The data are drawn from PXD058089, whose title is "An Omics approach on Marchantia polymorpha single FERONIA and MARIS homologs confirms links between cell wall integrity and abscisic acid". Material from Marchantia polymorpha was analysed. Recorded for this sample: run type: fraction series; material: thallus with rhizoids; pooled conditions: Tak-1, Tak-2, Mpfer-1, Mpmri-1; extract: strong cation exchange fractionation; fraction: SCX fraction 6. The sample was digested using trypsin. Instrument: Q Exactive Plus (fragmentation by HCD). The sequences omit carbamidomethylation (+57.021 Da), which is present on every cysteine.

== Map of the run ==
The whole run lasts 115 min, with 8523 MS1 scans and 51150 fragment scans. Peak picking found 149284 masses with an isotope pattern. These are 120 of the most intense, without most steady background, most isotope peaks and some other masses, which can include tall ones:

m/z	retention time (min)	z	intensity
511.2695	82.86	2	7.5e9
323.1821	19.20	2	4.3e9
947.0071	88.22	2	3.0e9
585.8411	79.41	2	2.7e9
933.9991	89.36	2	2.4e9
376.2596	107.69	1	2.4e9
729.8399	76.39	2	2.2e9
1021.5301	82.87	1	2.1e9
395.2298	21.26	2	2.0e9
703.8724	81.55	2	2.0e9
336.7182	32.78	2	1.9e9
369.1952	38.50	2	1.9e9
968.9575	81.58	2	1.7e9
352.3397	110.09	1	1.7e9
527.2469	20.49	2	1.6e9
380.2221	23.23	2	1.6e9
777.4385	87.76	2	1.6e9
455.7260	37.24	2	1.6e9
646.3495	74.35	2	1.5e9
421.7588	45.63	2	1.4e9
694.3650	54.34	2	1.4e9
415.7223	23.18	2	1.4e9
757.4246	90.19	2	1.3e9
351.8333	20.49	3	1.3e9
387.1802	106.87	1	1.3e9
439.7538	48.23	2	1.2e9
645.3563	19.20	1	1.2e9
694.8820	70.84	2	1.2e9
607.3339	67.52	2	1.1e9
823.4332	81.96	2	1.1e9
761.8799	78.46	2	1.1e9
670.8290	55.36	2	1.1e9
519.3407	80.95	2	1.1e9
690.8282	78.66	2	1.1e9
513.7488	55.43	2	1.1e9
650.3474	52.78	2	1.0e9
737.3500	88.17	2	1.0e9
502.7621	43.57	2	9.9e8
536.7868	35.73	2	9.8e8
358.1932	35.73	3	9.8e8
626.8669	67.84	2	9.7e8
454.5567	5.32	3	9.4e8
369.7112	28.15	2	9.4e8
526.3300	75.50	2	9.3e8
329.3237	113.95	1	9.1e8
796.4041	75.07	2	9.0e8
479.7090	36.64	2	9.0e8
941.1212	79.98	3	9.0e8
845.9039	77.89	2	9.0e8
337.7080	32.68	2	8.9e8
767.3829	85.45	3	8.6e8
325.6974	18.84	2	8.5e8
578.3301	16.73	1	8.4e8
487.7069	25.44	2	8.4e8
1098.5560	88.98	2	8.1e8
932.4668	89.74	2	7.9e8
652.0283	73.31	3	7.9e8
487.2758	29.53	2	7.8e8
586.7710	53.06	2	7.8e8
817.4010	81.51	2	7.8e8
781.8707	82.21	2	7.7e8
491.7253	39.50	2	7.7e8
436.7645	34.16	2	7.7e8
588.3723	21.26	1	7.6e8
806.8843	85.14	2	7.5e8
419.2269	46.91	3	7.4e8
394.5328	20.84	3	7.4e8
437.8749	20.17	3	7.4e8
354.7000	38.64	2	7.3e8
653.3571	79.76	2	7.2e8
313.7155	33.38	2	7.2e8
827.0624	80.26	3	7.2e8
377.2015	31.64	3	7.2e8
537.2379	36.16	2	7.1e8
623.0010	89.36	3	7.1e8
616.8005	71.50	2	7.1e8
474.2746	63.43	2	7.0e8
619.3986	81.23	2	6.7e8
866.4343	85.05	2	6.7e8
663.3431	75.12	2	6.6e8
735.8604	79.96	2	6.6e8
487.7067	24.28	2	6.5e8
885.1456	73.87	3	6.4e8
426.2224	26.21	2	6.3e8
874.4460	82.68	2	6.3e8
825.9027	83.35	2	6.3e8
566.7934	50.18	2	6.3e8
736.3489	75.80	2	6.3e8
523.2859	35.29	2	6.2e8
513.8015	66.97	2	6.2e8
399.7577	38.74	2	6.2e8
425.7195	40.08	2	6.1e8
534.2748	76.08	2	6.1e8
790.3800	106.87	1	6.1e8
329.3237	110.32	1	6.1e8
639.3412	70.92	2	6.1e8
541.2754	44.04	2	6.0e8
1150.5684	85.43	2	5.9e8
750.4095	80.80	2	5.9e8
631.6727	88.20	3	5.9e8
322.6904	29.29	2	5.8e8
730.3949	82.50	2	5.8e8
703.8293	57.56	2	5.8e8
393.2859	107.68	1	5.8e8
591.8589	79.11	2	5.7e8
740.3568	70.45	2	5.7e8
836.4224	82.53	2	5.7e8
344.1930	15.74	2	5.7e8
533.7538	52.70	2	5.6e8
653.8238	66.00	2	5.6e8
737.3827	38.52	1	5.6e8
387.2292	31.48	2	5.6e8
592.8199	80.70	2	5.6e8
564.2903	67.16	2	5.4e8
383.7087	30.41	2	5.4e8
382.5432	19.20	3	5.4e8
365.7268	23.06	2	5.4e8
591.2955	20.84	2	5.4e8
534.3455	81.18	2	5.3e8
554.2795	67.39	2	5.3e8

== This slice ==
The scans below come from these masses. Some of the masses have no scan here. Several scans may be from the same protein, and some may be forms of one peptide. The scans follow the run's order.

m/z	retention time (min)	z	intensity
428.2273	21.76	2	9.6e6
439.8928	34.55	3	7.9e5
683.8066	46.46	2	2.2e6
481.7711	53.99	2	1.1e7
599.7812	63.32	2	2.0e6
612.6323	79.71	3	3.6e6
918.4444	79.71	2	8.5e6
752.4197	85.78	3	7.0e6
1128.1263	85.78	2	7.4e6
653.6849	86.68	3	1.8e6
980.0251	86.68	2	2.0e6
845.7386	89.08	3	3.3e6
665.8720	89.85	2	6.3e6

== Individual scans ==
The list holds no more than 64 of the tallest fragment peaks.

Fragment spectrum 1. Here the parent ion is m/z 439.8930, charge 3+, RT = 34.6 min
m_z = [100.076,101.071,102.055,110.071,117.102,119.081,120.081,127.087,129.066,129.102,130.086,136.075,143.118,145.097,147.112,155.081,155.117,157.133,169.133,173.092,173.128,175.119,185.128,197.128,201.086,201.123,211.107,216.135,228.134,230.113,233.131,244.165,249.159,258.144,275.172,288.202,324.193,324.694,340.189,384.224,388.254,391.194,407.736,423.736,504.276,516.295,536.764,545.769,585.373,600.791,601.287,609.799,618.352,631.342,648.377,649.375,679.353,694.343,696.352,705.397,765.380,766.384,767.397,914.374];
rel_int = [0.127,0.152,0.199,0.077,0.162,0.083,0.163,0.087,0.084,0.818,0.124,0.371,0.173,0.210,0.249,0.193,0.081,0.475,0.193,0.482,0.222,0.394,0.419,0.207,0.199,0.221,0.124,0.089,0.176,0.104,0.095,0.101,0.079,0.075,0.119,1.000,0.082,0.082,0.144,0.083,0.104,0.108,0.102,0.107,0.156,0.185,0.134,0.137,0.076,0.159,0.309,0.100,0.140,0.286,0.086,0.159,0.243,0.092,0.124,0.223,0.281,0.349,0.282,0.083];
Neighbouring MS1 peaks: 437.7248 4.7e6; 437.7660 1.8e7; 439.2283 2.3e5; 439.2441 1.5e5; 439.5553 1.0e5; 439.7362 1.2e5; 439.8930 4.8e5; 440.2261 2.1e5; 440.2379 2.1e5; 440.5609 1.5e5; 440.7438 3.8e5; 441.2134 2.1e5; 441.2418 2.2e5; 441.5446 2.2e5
Leading candidate: VQEDSKDLDLR
P(correct): 0.99
Protein: Serine/threonine-protein kinase PRP4 homolog (AXG93_2528s1730, A0A176WNW4)
Fragment matches: Imm-Q (101.071), Imm-E (102.055), y1 (175.119), b2-NH3 (211.107), b2 (228.134), y2 (288.202), y7²⁺ (423.736), y9-H2O²⁺ (536.764), y9²⁺ (545.769), y10-H2O²⁺ (600.791), y10-NH3²⁺ (601.287), y10²⁺ (609.799), y5 (631.342)

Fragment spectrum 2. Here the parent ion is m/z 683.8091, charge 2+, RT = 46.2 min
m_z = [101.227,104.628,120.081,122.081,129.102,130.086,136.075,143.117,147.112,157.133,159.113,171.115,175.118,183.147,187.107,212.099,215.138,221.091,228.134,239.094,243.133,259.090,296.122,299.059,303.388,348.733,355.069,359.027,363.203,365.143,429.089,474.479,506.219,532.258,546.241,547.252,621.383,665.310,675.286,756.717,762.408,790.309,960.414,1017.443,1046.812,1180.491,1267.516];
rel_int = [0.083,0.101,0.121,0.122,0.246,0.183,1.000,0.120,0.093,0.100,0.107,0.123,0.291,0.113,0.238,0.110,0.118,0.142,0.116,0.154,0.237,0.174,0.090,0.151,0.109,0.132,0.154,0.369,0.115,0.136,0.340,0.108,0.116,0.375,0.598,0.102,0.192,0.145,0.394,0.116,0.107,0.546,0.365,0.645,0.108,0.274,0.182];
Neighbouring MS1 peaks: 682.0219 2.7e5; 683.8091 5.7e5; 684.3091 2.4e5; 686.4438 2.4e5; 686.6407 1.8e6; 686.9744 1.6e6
Leading candidate: VSYGGLDEPNCR
P(correct): 0.99
Protein: Aminotransferase class I/classII large domain-containing protein (AXG93_1508s1070, A0A176WCJ0)
Fragment matches: Imm-Y (136.075), a2 (159.113), y1 (175.118), b2 (187.107), int(PN) (212.099), int(YG) (221.091), int(GGL) (228.134), int(SYGG) (365.143), y4 (546.241), y5 (675.286), y6 (790.309), y8 (960.414), y9 (1017.443), y10 (1180.491), y11 (1267.516)

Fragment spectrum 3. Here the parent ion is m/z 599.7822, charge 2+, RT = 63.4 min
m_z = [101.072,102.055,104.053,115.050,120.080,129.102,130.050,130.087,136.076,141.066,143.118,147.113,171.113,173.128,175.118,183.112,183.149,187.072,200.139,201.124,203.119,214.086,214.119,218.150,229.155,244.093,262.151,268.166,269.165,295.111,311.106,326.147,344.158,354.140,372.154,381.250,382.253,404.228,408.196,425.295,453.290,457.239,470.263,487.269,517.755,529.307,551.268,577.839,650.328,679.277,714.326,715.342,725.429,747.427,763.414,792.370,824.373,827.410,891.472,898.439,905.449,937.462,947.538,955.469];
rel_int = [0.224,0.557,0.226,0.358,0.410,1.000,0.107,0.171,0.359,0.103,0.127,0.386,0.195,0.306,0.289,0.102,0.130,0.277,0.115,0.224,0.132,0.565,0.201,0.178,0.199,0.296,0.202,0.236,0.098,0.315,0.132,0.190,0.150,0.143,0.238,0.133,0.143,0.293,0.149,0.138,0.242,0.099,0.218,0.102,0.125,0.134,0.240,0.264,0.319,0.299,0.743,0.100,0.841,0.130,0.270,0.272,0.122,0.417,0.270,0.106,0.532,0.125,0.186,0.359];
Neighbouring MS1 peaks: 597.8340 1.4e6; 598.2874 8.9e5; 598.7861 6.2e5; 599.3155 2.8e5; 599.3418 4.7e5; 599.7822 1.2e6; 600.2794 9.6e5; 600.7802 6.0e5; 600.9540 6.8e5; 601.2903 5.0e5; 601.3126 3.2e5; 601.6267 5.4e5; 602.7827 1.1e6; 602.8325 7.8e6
Leading candidate: GGEGAIYM[Oxidation]WAK
P(correct): 0.99
Protein: Aminotransferase class I/classII large domain-containing protein (AXG93_1508s1070, A0A176WCJ0)
Fragment matches: Imm-E (102.055), Imm-M (104.053), b2 (115.050), y1-H2O (129.102), y1-NH3 (130.087), Imm-Y (136.076), y1 (147.113), y2-H2O (200.139), y2-NH3 (201.124), y2 (218.150), b3 (244.093), a5 (344.158), b5-H2O (354.140), b5 (372.154), y3 (404.228), y4-CH4SO (487.269), y4 (551.268), y5-CH4SO (650.328), y5 (714.326), y6-CH4SO (763.414), y6 (827.410), y8-CH4SO (891.472), y8 (955.469)

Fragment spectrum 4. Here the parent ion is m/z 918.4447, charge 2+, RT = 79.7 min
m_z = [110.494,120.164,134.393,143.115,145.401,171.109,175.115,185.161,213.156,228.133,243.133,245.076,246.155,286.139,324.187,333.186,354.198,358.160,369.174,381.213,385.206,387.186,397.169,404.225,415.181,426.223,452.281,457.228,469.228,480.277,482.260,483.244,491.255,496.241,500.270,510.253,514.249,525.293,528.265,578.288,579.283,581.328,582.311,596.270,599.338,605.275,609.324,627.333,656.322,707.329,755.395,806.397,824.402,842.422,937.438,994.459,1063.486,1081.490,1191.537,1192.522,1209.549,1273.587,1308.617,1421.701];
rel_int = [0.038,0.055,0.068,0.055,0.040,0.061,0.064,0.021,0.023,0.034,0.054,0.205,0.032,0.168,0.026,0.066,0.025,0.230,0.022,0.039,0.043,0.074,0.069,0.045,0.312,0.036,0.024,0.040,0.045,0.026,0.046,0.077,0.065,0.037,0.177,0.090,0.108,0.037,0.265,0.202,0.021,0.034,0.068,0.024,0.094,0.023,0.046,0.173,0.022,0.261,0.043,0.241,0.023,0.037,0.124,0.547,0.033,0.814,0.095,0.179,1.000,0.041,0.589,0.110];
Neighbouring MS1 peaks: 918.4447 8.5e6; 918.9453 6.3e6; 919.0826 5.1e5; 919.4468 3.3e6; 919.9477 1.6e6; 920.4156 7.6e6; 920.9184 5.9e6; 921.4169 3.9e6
Leading candidate: GLDELVQSGMVESSASAR
P(correct): 0.99
Protein: Aminotransferase class I/classII large domain-containing protein (AXG93_1508s1070, A0A176WCJ0)
Fragment matches: y1 (175.115), int(VQ) (228.133), int(EL) (243.133), int(DE) (245.076), y2 (246.155), b3 (286.139), y3 (333.186), int(LDE) (358.160), a4 (387.186), b4-H2O (397.169), y4 (404.225), b4 (415.181), int(DELV) (457.228), y5 (491.255), a5 (500.270), b5-H2O (510.253), b5 (528.265), y6 (578.288), y12-H2O²⁺ (596.270), a6 (599.338), y12²⁺ (605.275), b6-H2O (609.324), b6 (627.333), y7 (707.329), b7 (755.395), y8 (806.397), b8 (842.422), y9 (937.438), y10 (994.459), y11-H2O (1063.486), y11 (1081.490), y12-H2O (1191.537), y12-NH3 (1192.522), y12 (1209.549), y13 (1308.617), y14 (1421.701)

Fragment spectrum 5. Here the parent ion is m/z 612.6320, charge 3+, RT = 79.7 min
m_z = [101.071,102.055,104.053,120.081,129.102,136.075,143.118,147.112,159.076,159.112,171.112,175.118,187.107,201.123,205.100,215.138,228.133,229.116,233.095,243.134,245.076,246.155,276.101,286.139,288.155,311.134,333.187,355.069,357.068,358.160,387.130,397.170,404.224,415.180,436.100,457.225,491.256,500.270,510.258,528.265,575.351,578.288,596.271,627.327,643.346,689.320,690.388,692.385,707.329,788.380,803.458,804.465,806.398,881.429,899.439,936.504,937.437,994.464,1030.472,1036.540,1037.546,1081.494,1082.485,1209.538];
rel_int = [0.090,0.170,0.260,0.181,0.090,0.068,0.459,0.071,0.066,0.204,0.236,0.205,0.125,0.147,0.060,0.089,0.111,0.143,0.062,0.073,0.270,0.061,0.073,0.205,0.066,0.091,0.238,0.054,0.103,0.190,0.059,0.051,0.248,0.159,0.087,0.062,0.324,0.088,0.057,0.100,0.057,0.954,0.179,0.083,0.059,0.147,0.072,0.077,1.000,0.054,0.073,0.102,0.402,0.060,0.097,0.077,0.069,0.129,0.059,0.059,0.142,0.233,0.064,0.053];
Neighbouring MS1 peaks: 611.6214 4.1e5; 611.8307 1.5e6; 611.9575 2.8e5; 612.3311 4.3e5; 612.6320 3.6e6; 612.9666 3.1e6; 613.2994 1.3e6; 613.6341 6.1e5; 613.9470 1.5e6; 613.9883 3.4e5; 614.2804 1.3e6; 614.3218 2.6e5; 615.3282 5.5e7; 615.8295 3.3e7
The same neutral mass as scan 4, at another charge and at about the same time. Recurring here: scan 4's y5, y6, y7, y8, y9, y10, y11 and y12.
Leading candidate: GLDELVQSGMVESSASAR
P(correct): 0.99
Protein: Aminotransferase class I/classII large domain-containing protein (AXG93_1508s1070, A0A176WCJ0)
Fragment matches: Imm-Q (101.071), Imm-E (102.055), Imm-M (104.053), a2 (143.118), int(SA) (159.076), b2 (171.112), y1 (175.118), int(LD-CO) (201.123), int(EL-CO) (215.138), int(VQ) (228.133), int(LD) (229.116), int(EL) (243.134), int(DE) (245.076), y2 (246.155), int(SGM) (276.101), b3 (286.139), y3 (333.187), int(LDE) (358.160), b4-H2O (397.170), y4 (404.224), b4 (415.180), int(DELV) (457.225), y5 (491.256), a5 (500.270), b5-H2O (510.258), b5 (528.265), y6 (578.288), y12-H2O²⁺ (596.271), b6 (627.327), y7-H2O (689.320), y7 (707.329), y8-H2O (788.380), y8 (806.398), b9-H2O (881.429), b9 (899.439), y9 (937.437), y10 (994.464), y11 (1081.494), y12 (1209.538)

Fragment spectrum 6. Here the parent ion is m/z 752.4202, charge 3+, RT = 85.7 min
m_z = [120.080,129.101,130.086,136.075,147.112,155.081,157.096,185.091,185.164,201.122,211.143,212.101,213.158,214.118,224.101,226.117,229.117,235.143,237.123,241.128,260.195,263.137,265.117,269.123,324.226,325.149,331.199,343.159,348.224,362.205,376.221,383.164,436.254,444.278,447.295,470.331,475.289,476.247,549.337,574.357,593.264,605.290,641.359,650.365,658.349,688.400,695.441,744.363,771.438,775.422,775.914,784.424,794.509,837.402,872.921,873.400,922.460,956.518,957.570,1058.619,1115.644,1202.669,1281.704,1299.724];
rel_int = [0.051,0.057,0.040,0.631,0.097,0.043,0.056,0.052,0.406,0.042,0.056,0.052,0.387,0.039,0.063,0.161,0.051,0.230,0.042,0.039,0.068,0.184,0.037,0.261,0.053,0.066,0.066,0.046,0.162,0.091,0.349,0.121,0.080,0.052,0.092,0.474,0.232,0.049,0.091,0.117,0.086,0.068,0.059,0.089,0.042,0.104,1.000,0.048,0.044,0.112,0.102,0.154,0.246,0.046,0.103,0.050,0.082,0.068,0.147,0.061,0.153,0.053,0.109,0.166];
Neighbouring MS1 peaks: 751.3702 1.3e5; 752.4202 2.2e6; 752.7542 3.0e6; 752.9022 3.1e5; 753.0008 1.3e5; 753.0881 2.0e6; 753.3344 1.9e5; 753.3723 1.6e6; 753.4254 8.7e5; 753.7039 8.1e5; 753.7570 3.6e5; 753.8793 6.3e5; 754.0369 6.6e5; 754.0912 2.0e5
Leading candidate: LVYVVNPGNPSGTYVPQPLLK
P(correct): 0.99
Protein: Aminotransferase class I/classII large domain-containing protein (AXG93_1508s1070, A0A176WCJ0)
Fragment matches: y1-H2O (129.101), y1-NH3 (130.086), Imm-Y (136.075), y1 (147.112), int(PG) (155.081), int(PS-CO) (157.096), int(PS) (185.091), a2 (185.164), int(PL) (211.143), int(NP) (212.101), b2 (213.158), int(VN) (214.118), int(PQ) (226.117), int(VY-CO) (235.143), int(TY-CO) (237.123), y2 (260.195), int(VY) (263.137), int(TY) (265.117), int(NPG) (269.123), int(PLL) (324.226), int(PSGT) (343.159), y6²⁺ (348.224), int(VYV) (362.205), b3 (376.221), int(NPGN) (383.164), int(PQPL) (436.254), a4 (447.295), y4 (470.331), b4 (475.289), int(YVVN) (476.247), int(PQPLL) (549.337), b5 (574.357), int(PSGTYV) (605.290), y12-H2O²⁺ (641.359), y12²⁺ (650.365), b6 (688.400), y6 (695.441), y15-H2O²⁺ (775.422), y15-NH3²⁺ (775.914), y15²⁺ (784.424), y7 (794.509), b9 (956.518), y8 (957.570), y9 (1058.619), y10 (1115.644), y11 (1202.669), y12-H2O (1281.704), y12 (1299.724)

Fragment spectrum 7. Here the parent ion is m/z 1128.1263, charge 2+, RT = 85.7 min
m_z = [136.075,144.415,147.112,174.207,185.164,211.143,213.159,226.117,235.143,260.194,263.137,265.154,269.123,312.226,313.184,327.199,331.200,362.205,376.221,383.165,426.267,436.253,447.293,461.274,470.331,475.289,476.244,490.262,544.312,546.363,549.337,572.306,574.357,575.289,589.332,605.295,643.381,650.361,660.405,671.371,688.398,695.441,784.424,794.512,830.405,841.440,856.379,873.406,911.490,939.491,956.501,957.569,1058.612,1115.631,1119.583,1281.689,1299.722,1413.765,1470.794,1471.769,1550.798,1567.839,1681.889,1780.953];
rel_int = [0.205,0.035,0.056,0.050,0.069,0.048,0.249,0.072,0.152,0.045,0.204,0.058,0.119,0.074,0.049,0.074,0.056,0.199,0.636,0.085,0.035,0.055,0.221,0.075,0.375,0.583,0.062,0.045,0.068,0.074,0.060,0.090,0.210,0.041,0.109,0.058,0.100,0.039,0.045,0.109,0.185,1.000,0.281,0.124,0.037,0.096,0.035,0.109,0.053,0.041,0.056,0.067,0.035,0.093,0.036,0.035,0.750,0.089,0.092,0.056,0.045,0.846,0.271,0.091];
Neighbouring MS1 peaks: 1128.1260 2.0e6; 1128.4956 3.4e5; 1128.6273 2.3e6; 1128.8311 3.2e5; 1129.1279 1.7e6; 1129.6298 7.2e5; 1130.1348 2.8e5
Same neutral mass as scan 6, at another charge and at about the same time. Shared peaks include scan 6's y6, y7, y8, y9, y10, y12, y12²⁺ and y15²⁺.
Leading candidate: LVYVVNPGNPSGTYVPQPLLK
P(correct): 0.99
Protein: Aminotransferase class I/classII large domain-containing protein (AXG93_1508s1070, A0A176WCJ0)
Fragment matches: Imm-Y (136.075), y1 (147.112), a2 (185.164), int(PL) (211.143), b2 (213.159), int(PQ) (226.117), int(VY-CO) (235.143), y2 (260.194), int(VY) (263.137), int(NPG) (269.123), int(VVN) (313.184), int(VYV) (362.205), b3 (376.221), int(NPGN) (383.165), int(PQPL) (436.253), a4 (447.293), int(VYVV) (461.274), y4 (470.331), b4 (475.289), int(YVVN) (476.244), a5 (546.363), int(PQPLL) (549.337), b5 (574.357), y12²⁺ (650.361), a6 (660.405), b6-NH3 (671.371), b6 (688.398), y6 (695.441), y15²⁺ (784.424), y7 (794.512), y16²⁺ (841.440), b9-NH3 (939.491), y8 (957.569), y9 (1058.612), y10 (1115.631), y12 (1299.722), y13 (1413.765), y14 (1470.794), y15-NH3 (1550.798), y15 (1567.839), y16 (1681.889), y17 (1780.953)

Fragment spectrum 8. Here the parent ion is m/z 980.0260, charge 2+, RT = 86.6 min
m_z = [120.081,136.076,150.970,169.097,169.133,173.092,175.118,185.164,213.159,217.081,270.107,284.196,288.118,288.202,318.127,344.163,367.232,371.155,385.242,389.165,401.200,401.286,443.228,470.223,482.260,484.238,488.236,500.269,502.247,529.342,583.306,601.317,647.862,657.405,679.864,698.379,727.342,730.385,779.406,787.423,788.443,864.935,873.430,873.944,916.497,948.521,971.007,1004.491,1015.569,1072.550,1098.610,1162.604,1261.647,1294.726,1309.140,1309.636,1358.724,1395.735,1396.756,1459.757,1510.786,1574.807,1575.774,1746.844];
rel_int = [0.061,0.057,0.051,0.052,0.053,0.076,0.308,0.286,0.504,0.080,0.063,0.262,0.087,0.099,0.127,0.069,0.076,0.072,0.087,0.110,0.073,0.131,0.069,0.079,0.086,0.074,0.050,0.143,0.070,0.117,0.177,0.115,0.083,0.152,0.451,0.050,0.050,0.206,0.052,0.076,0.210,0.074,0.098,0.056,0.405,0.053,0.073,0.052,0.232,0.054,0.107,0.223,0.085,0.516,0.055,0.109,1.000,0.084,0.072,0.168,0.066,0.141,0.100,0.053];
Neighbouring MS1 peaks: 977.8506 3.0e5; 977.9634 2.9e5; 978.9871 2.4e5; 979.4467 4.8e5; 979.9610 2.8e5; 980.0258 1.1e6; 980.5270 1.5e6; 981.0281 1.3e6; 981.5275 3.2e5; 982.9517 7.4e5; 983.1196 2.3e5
Leading candidate: VLATDTPVM[Oxidation]VQMQQLLR
P(correct): 0.99
Protein: Aminotransferase class I/classII large domain-containing protein (AXG93_1508s1070, A0A176WCJ0)
Fragment matches: int(AT) (173.092), y1 (175.118), a2 (185.164), b2 (213.159), int(TD) (217.081), int(ATD-H2O) (270.107), b3 (284.196), int(ATD) (288.118), y2 (288.202), int(TDT) (318.127), int(PVM[Oxidation]) (344.163), b4-H2O (367.232), b4 (385.242), int(ATDT) (389.165), int(LATD) (401.200), y3 (401.286), int(PVM[Oxidation]V) (443.228), b5-H2O (482.260), b5 (500.269), y4 (529.342), b6-H2O (583.306), b6 (601.317), y11-CH4SO²⁺ (647.862), y5 (657.405), y11²⁺ (679.864), y12²⁺ (730.385), y6 (788.443), y15-H2O²⁺ (864.935), y15²⁺ (873.944), y7 (916.497), prec-H2O²⁺ (971.007), y8 (1015.569), y9-CH4SO (1098.610), y9 (1162.604), y11-CH4SO (1294.726), y11 (1358.724), y12 (1459.757), y13 (1574.807)

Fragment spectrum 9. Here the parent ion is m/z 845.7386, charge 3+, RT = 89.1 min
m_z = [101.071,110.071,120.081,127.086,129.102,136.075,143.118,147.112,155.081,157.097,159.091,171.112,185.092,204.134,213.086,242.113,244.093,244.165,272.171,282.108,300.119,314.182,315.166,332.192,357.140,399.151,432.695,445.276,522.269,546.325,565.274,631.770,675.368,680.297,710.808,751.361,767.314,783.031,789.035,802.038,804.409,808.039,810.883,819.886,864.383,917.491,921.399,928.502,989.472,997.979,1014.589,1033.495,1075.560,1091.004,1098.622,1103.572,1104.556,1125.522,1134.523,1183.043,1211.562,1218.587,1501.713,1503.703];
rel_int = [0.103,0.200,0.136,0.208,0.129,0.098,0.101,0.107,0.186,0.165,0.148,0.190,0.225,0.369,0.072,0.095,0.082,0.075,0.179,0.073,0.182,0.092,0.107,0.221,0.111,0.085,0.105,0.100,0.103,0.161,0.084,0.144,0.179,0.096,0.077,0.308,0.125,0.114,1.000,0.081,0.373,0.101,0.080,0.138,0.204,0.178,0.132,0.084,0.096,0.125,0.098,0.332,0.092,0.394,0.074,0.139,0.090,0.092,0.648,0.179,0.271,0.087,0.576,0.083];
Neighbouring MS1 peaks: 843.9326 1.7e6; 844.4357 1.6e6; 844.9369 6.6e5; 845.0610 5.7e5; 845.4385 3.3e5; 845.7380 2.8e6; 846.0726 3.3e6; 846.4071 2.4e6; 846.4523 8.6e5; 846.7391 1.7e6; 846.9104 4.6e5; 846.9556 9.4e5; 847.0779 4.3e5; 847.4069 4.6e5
Leading candidate: LGPSDAENLHPDADWLEETLQGK
P(correct): 0.99
Protein: Aminotransferase class I/classII large domain-containing protein (AXG93_1508s1070, A0A176WCJ0)
Fragment matches: Imm-Q (101.071), Imm-H (110.071), int(GP-CO) (127.086), y1-H2O (129.102), a2 (143.118), y1 (147.112), int(GP) (155.081), int(PS-CO) (157.097), Imm-W (159.091), b2 (171.112), int(PS) (185.092), y2 (204.134), int(PD) (213.086), int(GPS) (242.113), int(EN) (244.093), int(PSD-H2O) (282.108), int(PSD) (300.119), y3-H2O (314.182), y3-NH3 (315.166), y3 (332.192), int(GPSD) (357.140), int(PDAD) (399.151), y4 (445.276), y5 (546.325), y6 (675.368), y13²⁺ (751.361), b8-NH3 (767.314), y21³⁺ (789.035), y7 (804.409), y22³⁺ (808.039), y14-H2O²⁺ (810.883), y14²⁺ (819.886), y8 (917.491), y17²⁺ (997.979), y18²⁺ (1033.495), y19²⁺ (1091.004), y9 (1103.572), y20-H2O²⁺ (1125.522), y20²⁺ (1134.523), y21²⁺ (1183.043), y22²⁺ (1211.562), y10 (1218.587), y13 (1501.713)

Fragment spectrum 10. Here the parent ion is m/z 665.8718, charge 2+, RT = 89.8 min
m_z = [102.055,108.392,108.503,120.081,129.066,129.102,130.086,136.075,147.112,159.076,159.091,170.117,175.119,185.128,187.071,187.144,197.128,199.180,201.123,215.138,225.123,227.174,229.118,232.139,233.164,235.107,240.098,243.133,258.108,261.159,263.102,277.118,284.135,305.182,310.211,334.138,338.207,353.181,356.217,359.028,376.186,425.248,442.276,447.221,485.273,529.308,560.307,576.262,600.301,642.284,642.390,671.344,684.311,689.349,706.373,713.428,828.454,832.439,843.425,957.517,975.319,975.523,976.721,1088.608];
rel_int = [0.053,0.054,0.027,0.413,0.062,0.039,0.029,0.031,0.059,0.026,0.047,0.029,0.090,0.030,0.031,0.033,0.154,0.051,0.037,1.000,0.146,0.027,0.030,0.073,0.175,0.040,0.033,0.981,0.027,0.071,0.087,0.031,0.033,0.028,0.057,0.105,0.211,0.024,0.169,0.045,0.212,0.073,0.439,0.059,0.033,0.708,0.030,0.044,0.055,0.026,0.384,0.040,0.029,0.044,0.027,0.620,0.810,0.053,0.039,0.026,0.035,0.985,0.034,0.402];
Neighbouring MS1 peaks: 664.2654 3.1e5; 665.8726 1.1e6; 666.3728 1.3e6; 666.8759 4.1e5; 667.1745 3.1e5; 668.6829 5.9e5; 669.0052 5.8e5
Leading candidate: EIIFDALSPLGR
P(correct): 0.99
Protein: Aminotransferase class I/classII large domain-containing protein (AXG93_1508s1070, A0A176WCJ0)
Fragment matches: a1 (102.055), Imm-F (120.081), int(DA-CO) (159.076), y1 (175.119), int(AL) (185.128), int(DA) (187.071), int(II-CO) (199.180), int(LS) (201.123), a2 (215.138), b2-H2O (225.123), int(II) (227.174), y2 (232.139), int(IF-CO) (233.164), int(FD-CO) (235.107), b2 (243.133), int(IF) (261.159), int(FD) (263.102), int(FDA) (334.138), b3-H2O (338.207), b3 (356.217), int(IFD) (376.186), y4-NH3 (425.248), y4 (442.276), int(IFDA) (447.221), b4-H2O (485.273), y5 (529.308), b5-H2O (600.301), y6 (642.390), b6-H2O (671.344), b6 (689.349), y7 (713.428), y8 (828.454), y9-H2O (957.517), y9 (975.523), y10 (1088.608)

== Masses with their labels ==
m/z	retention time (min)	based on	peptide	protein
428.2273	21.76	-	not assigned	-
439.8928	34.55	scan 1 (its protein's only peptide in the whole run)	VQEDSKDLDLR	Serine/threonine-protein kinase PRP4 homolog (A0A176WNW4) (rests on one peptide)
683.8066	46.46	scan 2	VSYGGLDEPNCR	Aminotransferase class I/classII large domain-containing protein (A0A176WCJ0)
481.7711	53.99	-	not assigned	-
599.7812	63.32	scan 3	GGEGAIYM[Oxidation]WAK	Aminotransferase class I/classII large domain-containing protein (A0A176WCJ0)
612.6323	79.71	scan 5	GLDELVQSGMVESSASAR	Aminotransferase class I/classII large domain-containing protein (A0A176WCJ0)
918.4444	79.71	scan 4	GLDELVQSGMVESSASAR	Aminotransferase class I/classII large domain-containing protein (A0A176WCJ0)
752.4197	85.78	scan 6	LVYVVNPGNPSGTYVPQPLLK	Aminotransferase class I/classII large domain-containing protein (A0A176WCJ0)
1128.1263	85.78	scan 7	LVYVVNPGNPSGTYVPQPLLK	Aminotransferase class I/classII large domain-containing protein (A0A176WCJ0)
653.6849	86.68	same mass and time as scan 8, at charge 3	VLATDTPVM[Oxidation]VQMQQLLR	Aminotransferase class I/classII large domain-containing protein (A0A176WCJ0)
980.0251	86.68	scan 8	VLATDTPVM[Oxidation]VQMQQLLR	Aminotransferase class I/classII large domain-containing protein (A0A176WCJ0)
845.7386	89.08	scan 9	LGPSDAENLHPDADWLEETLQGK	Aminotransferase class I/classII large domain-containing protein (A0A176WCJ0)
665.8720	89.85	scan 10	EIIFDALSPLGR	Aminotransferase class I/classII large domain-containing protein (A0A176WCJ0)

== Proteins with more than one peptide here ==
- Scans 2, 3, 4, 5, 6, 7, 8, 9 and 10: 7 peptides of Aminotransferase class I/classII large domain-containing protein (AXG93_1508s1070, A0A176WCJ0). These scans cover residues 64-80, 193-215, 223-243, 355-366, 371-381, 418-429 and 438-455 of its 455 residues.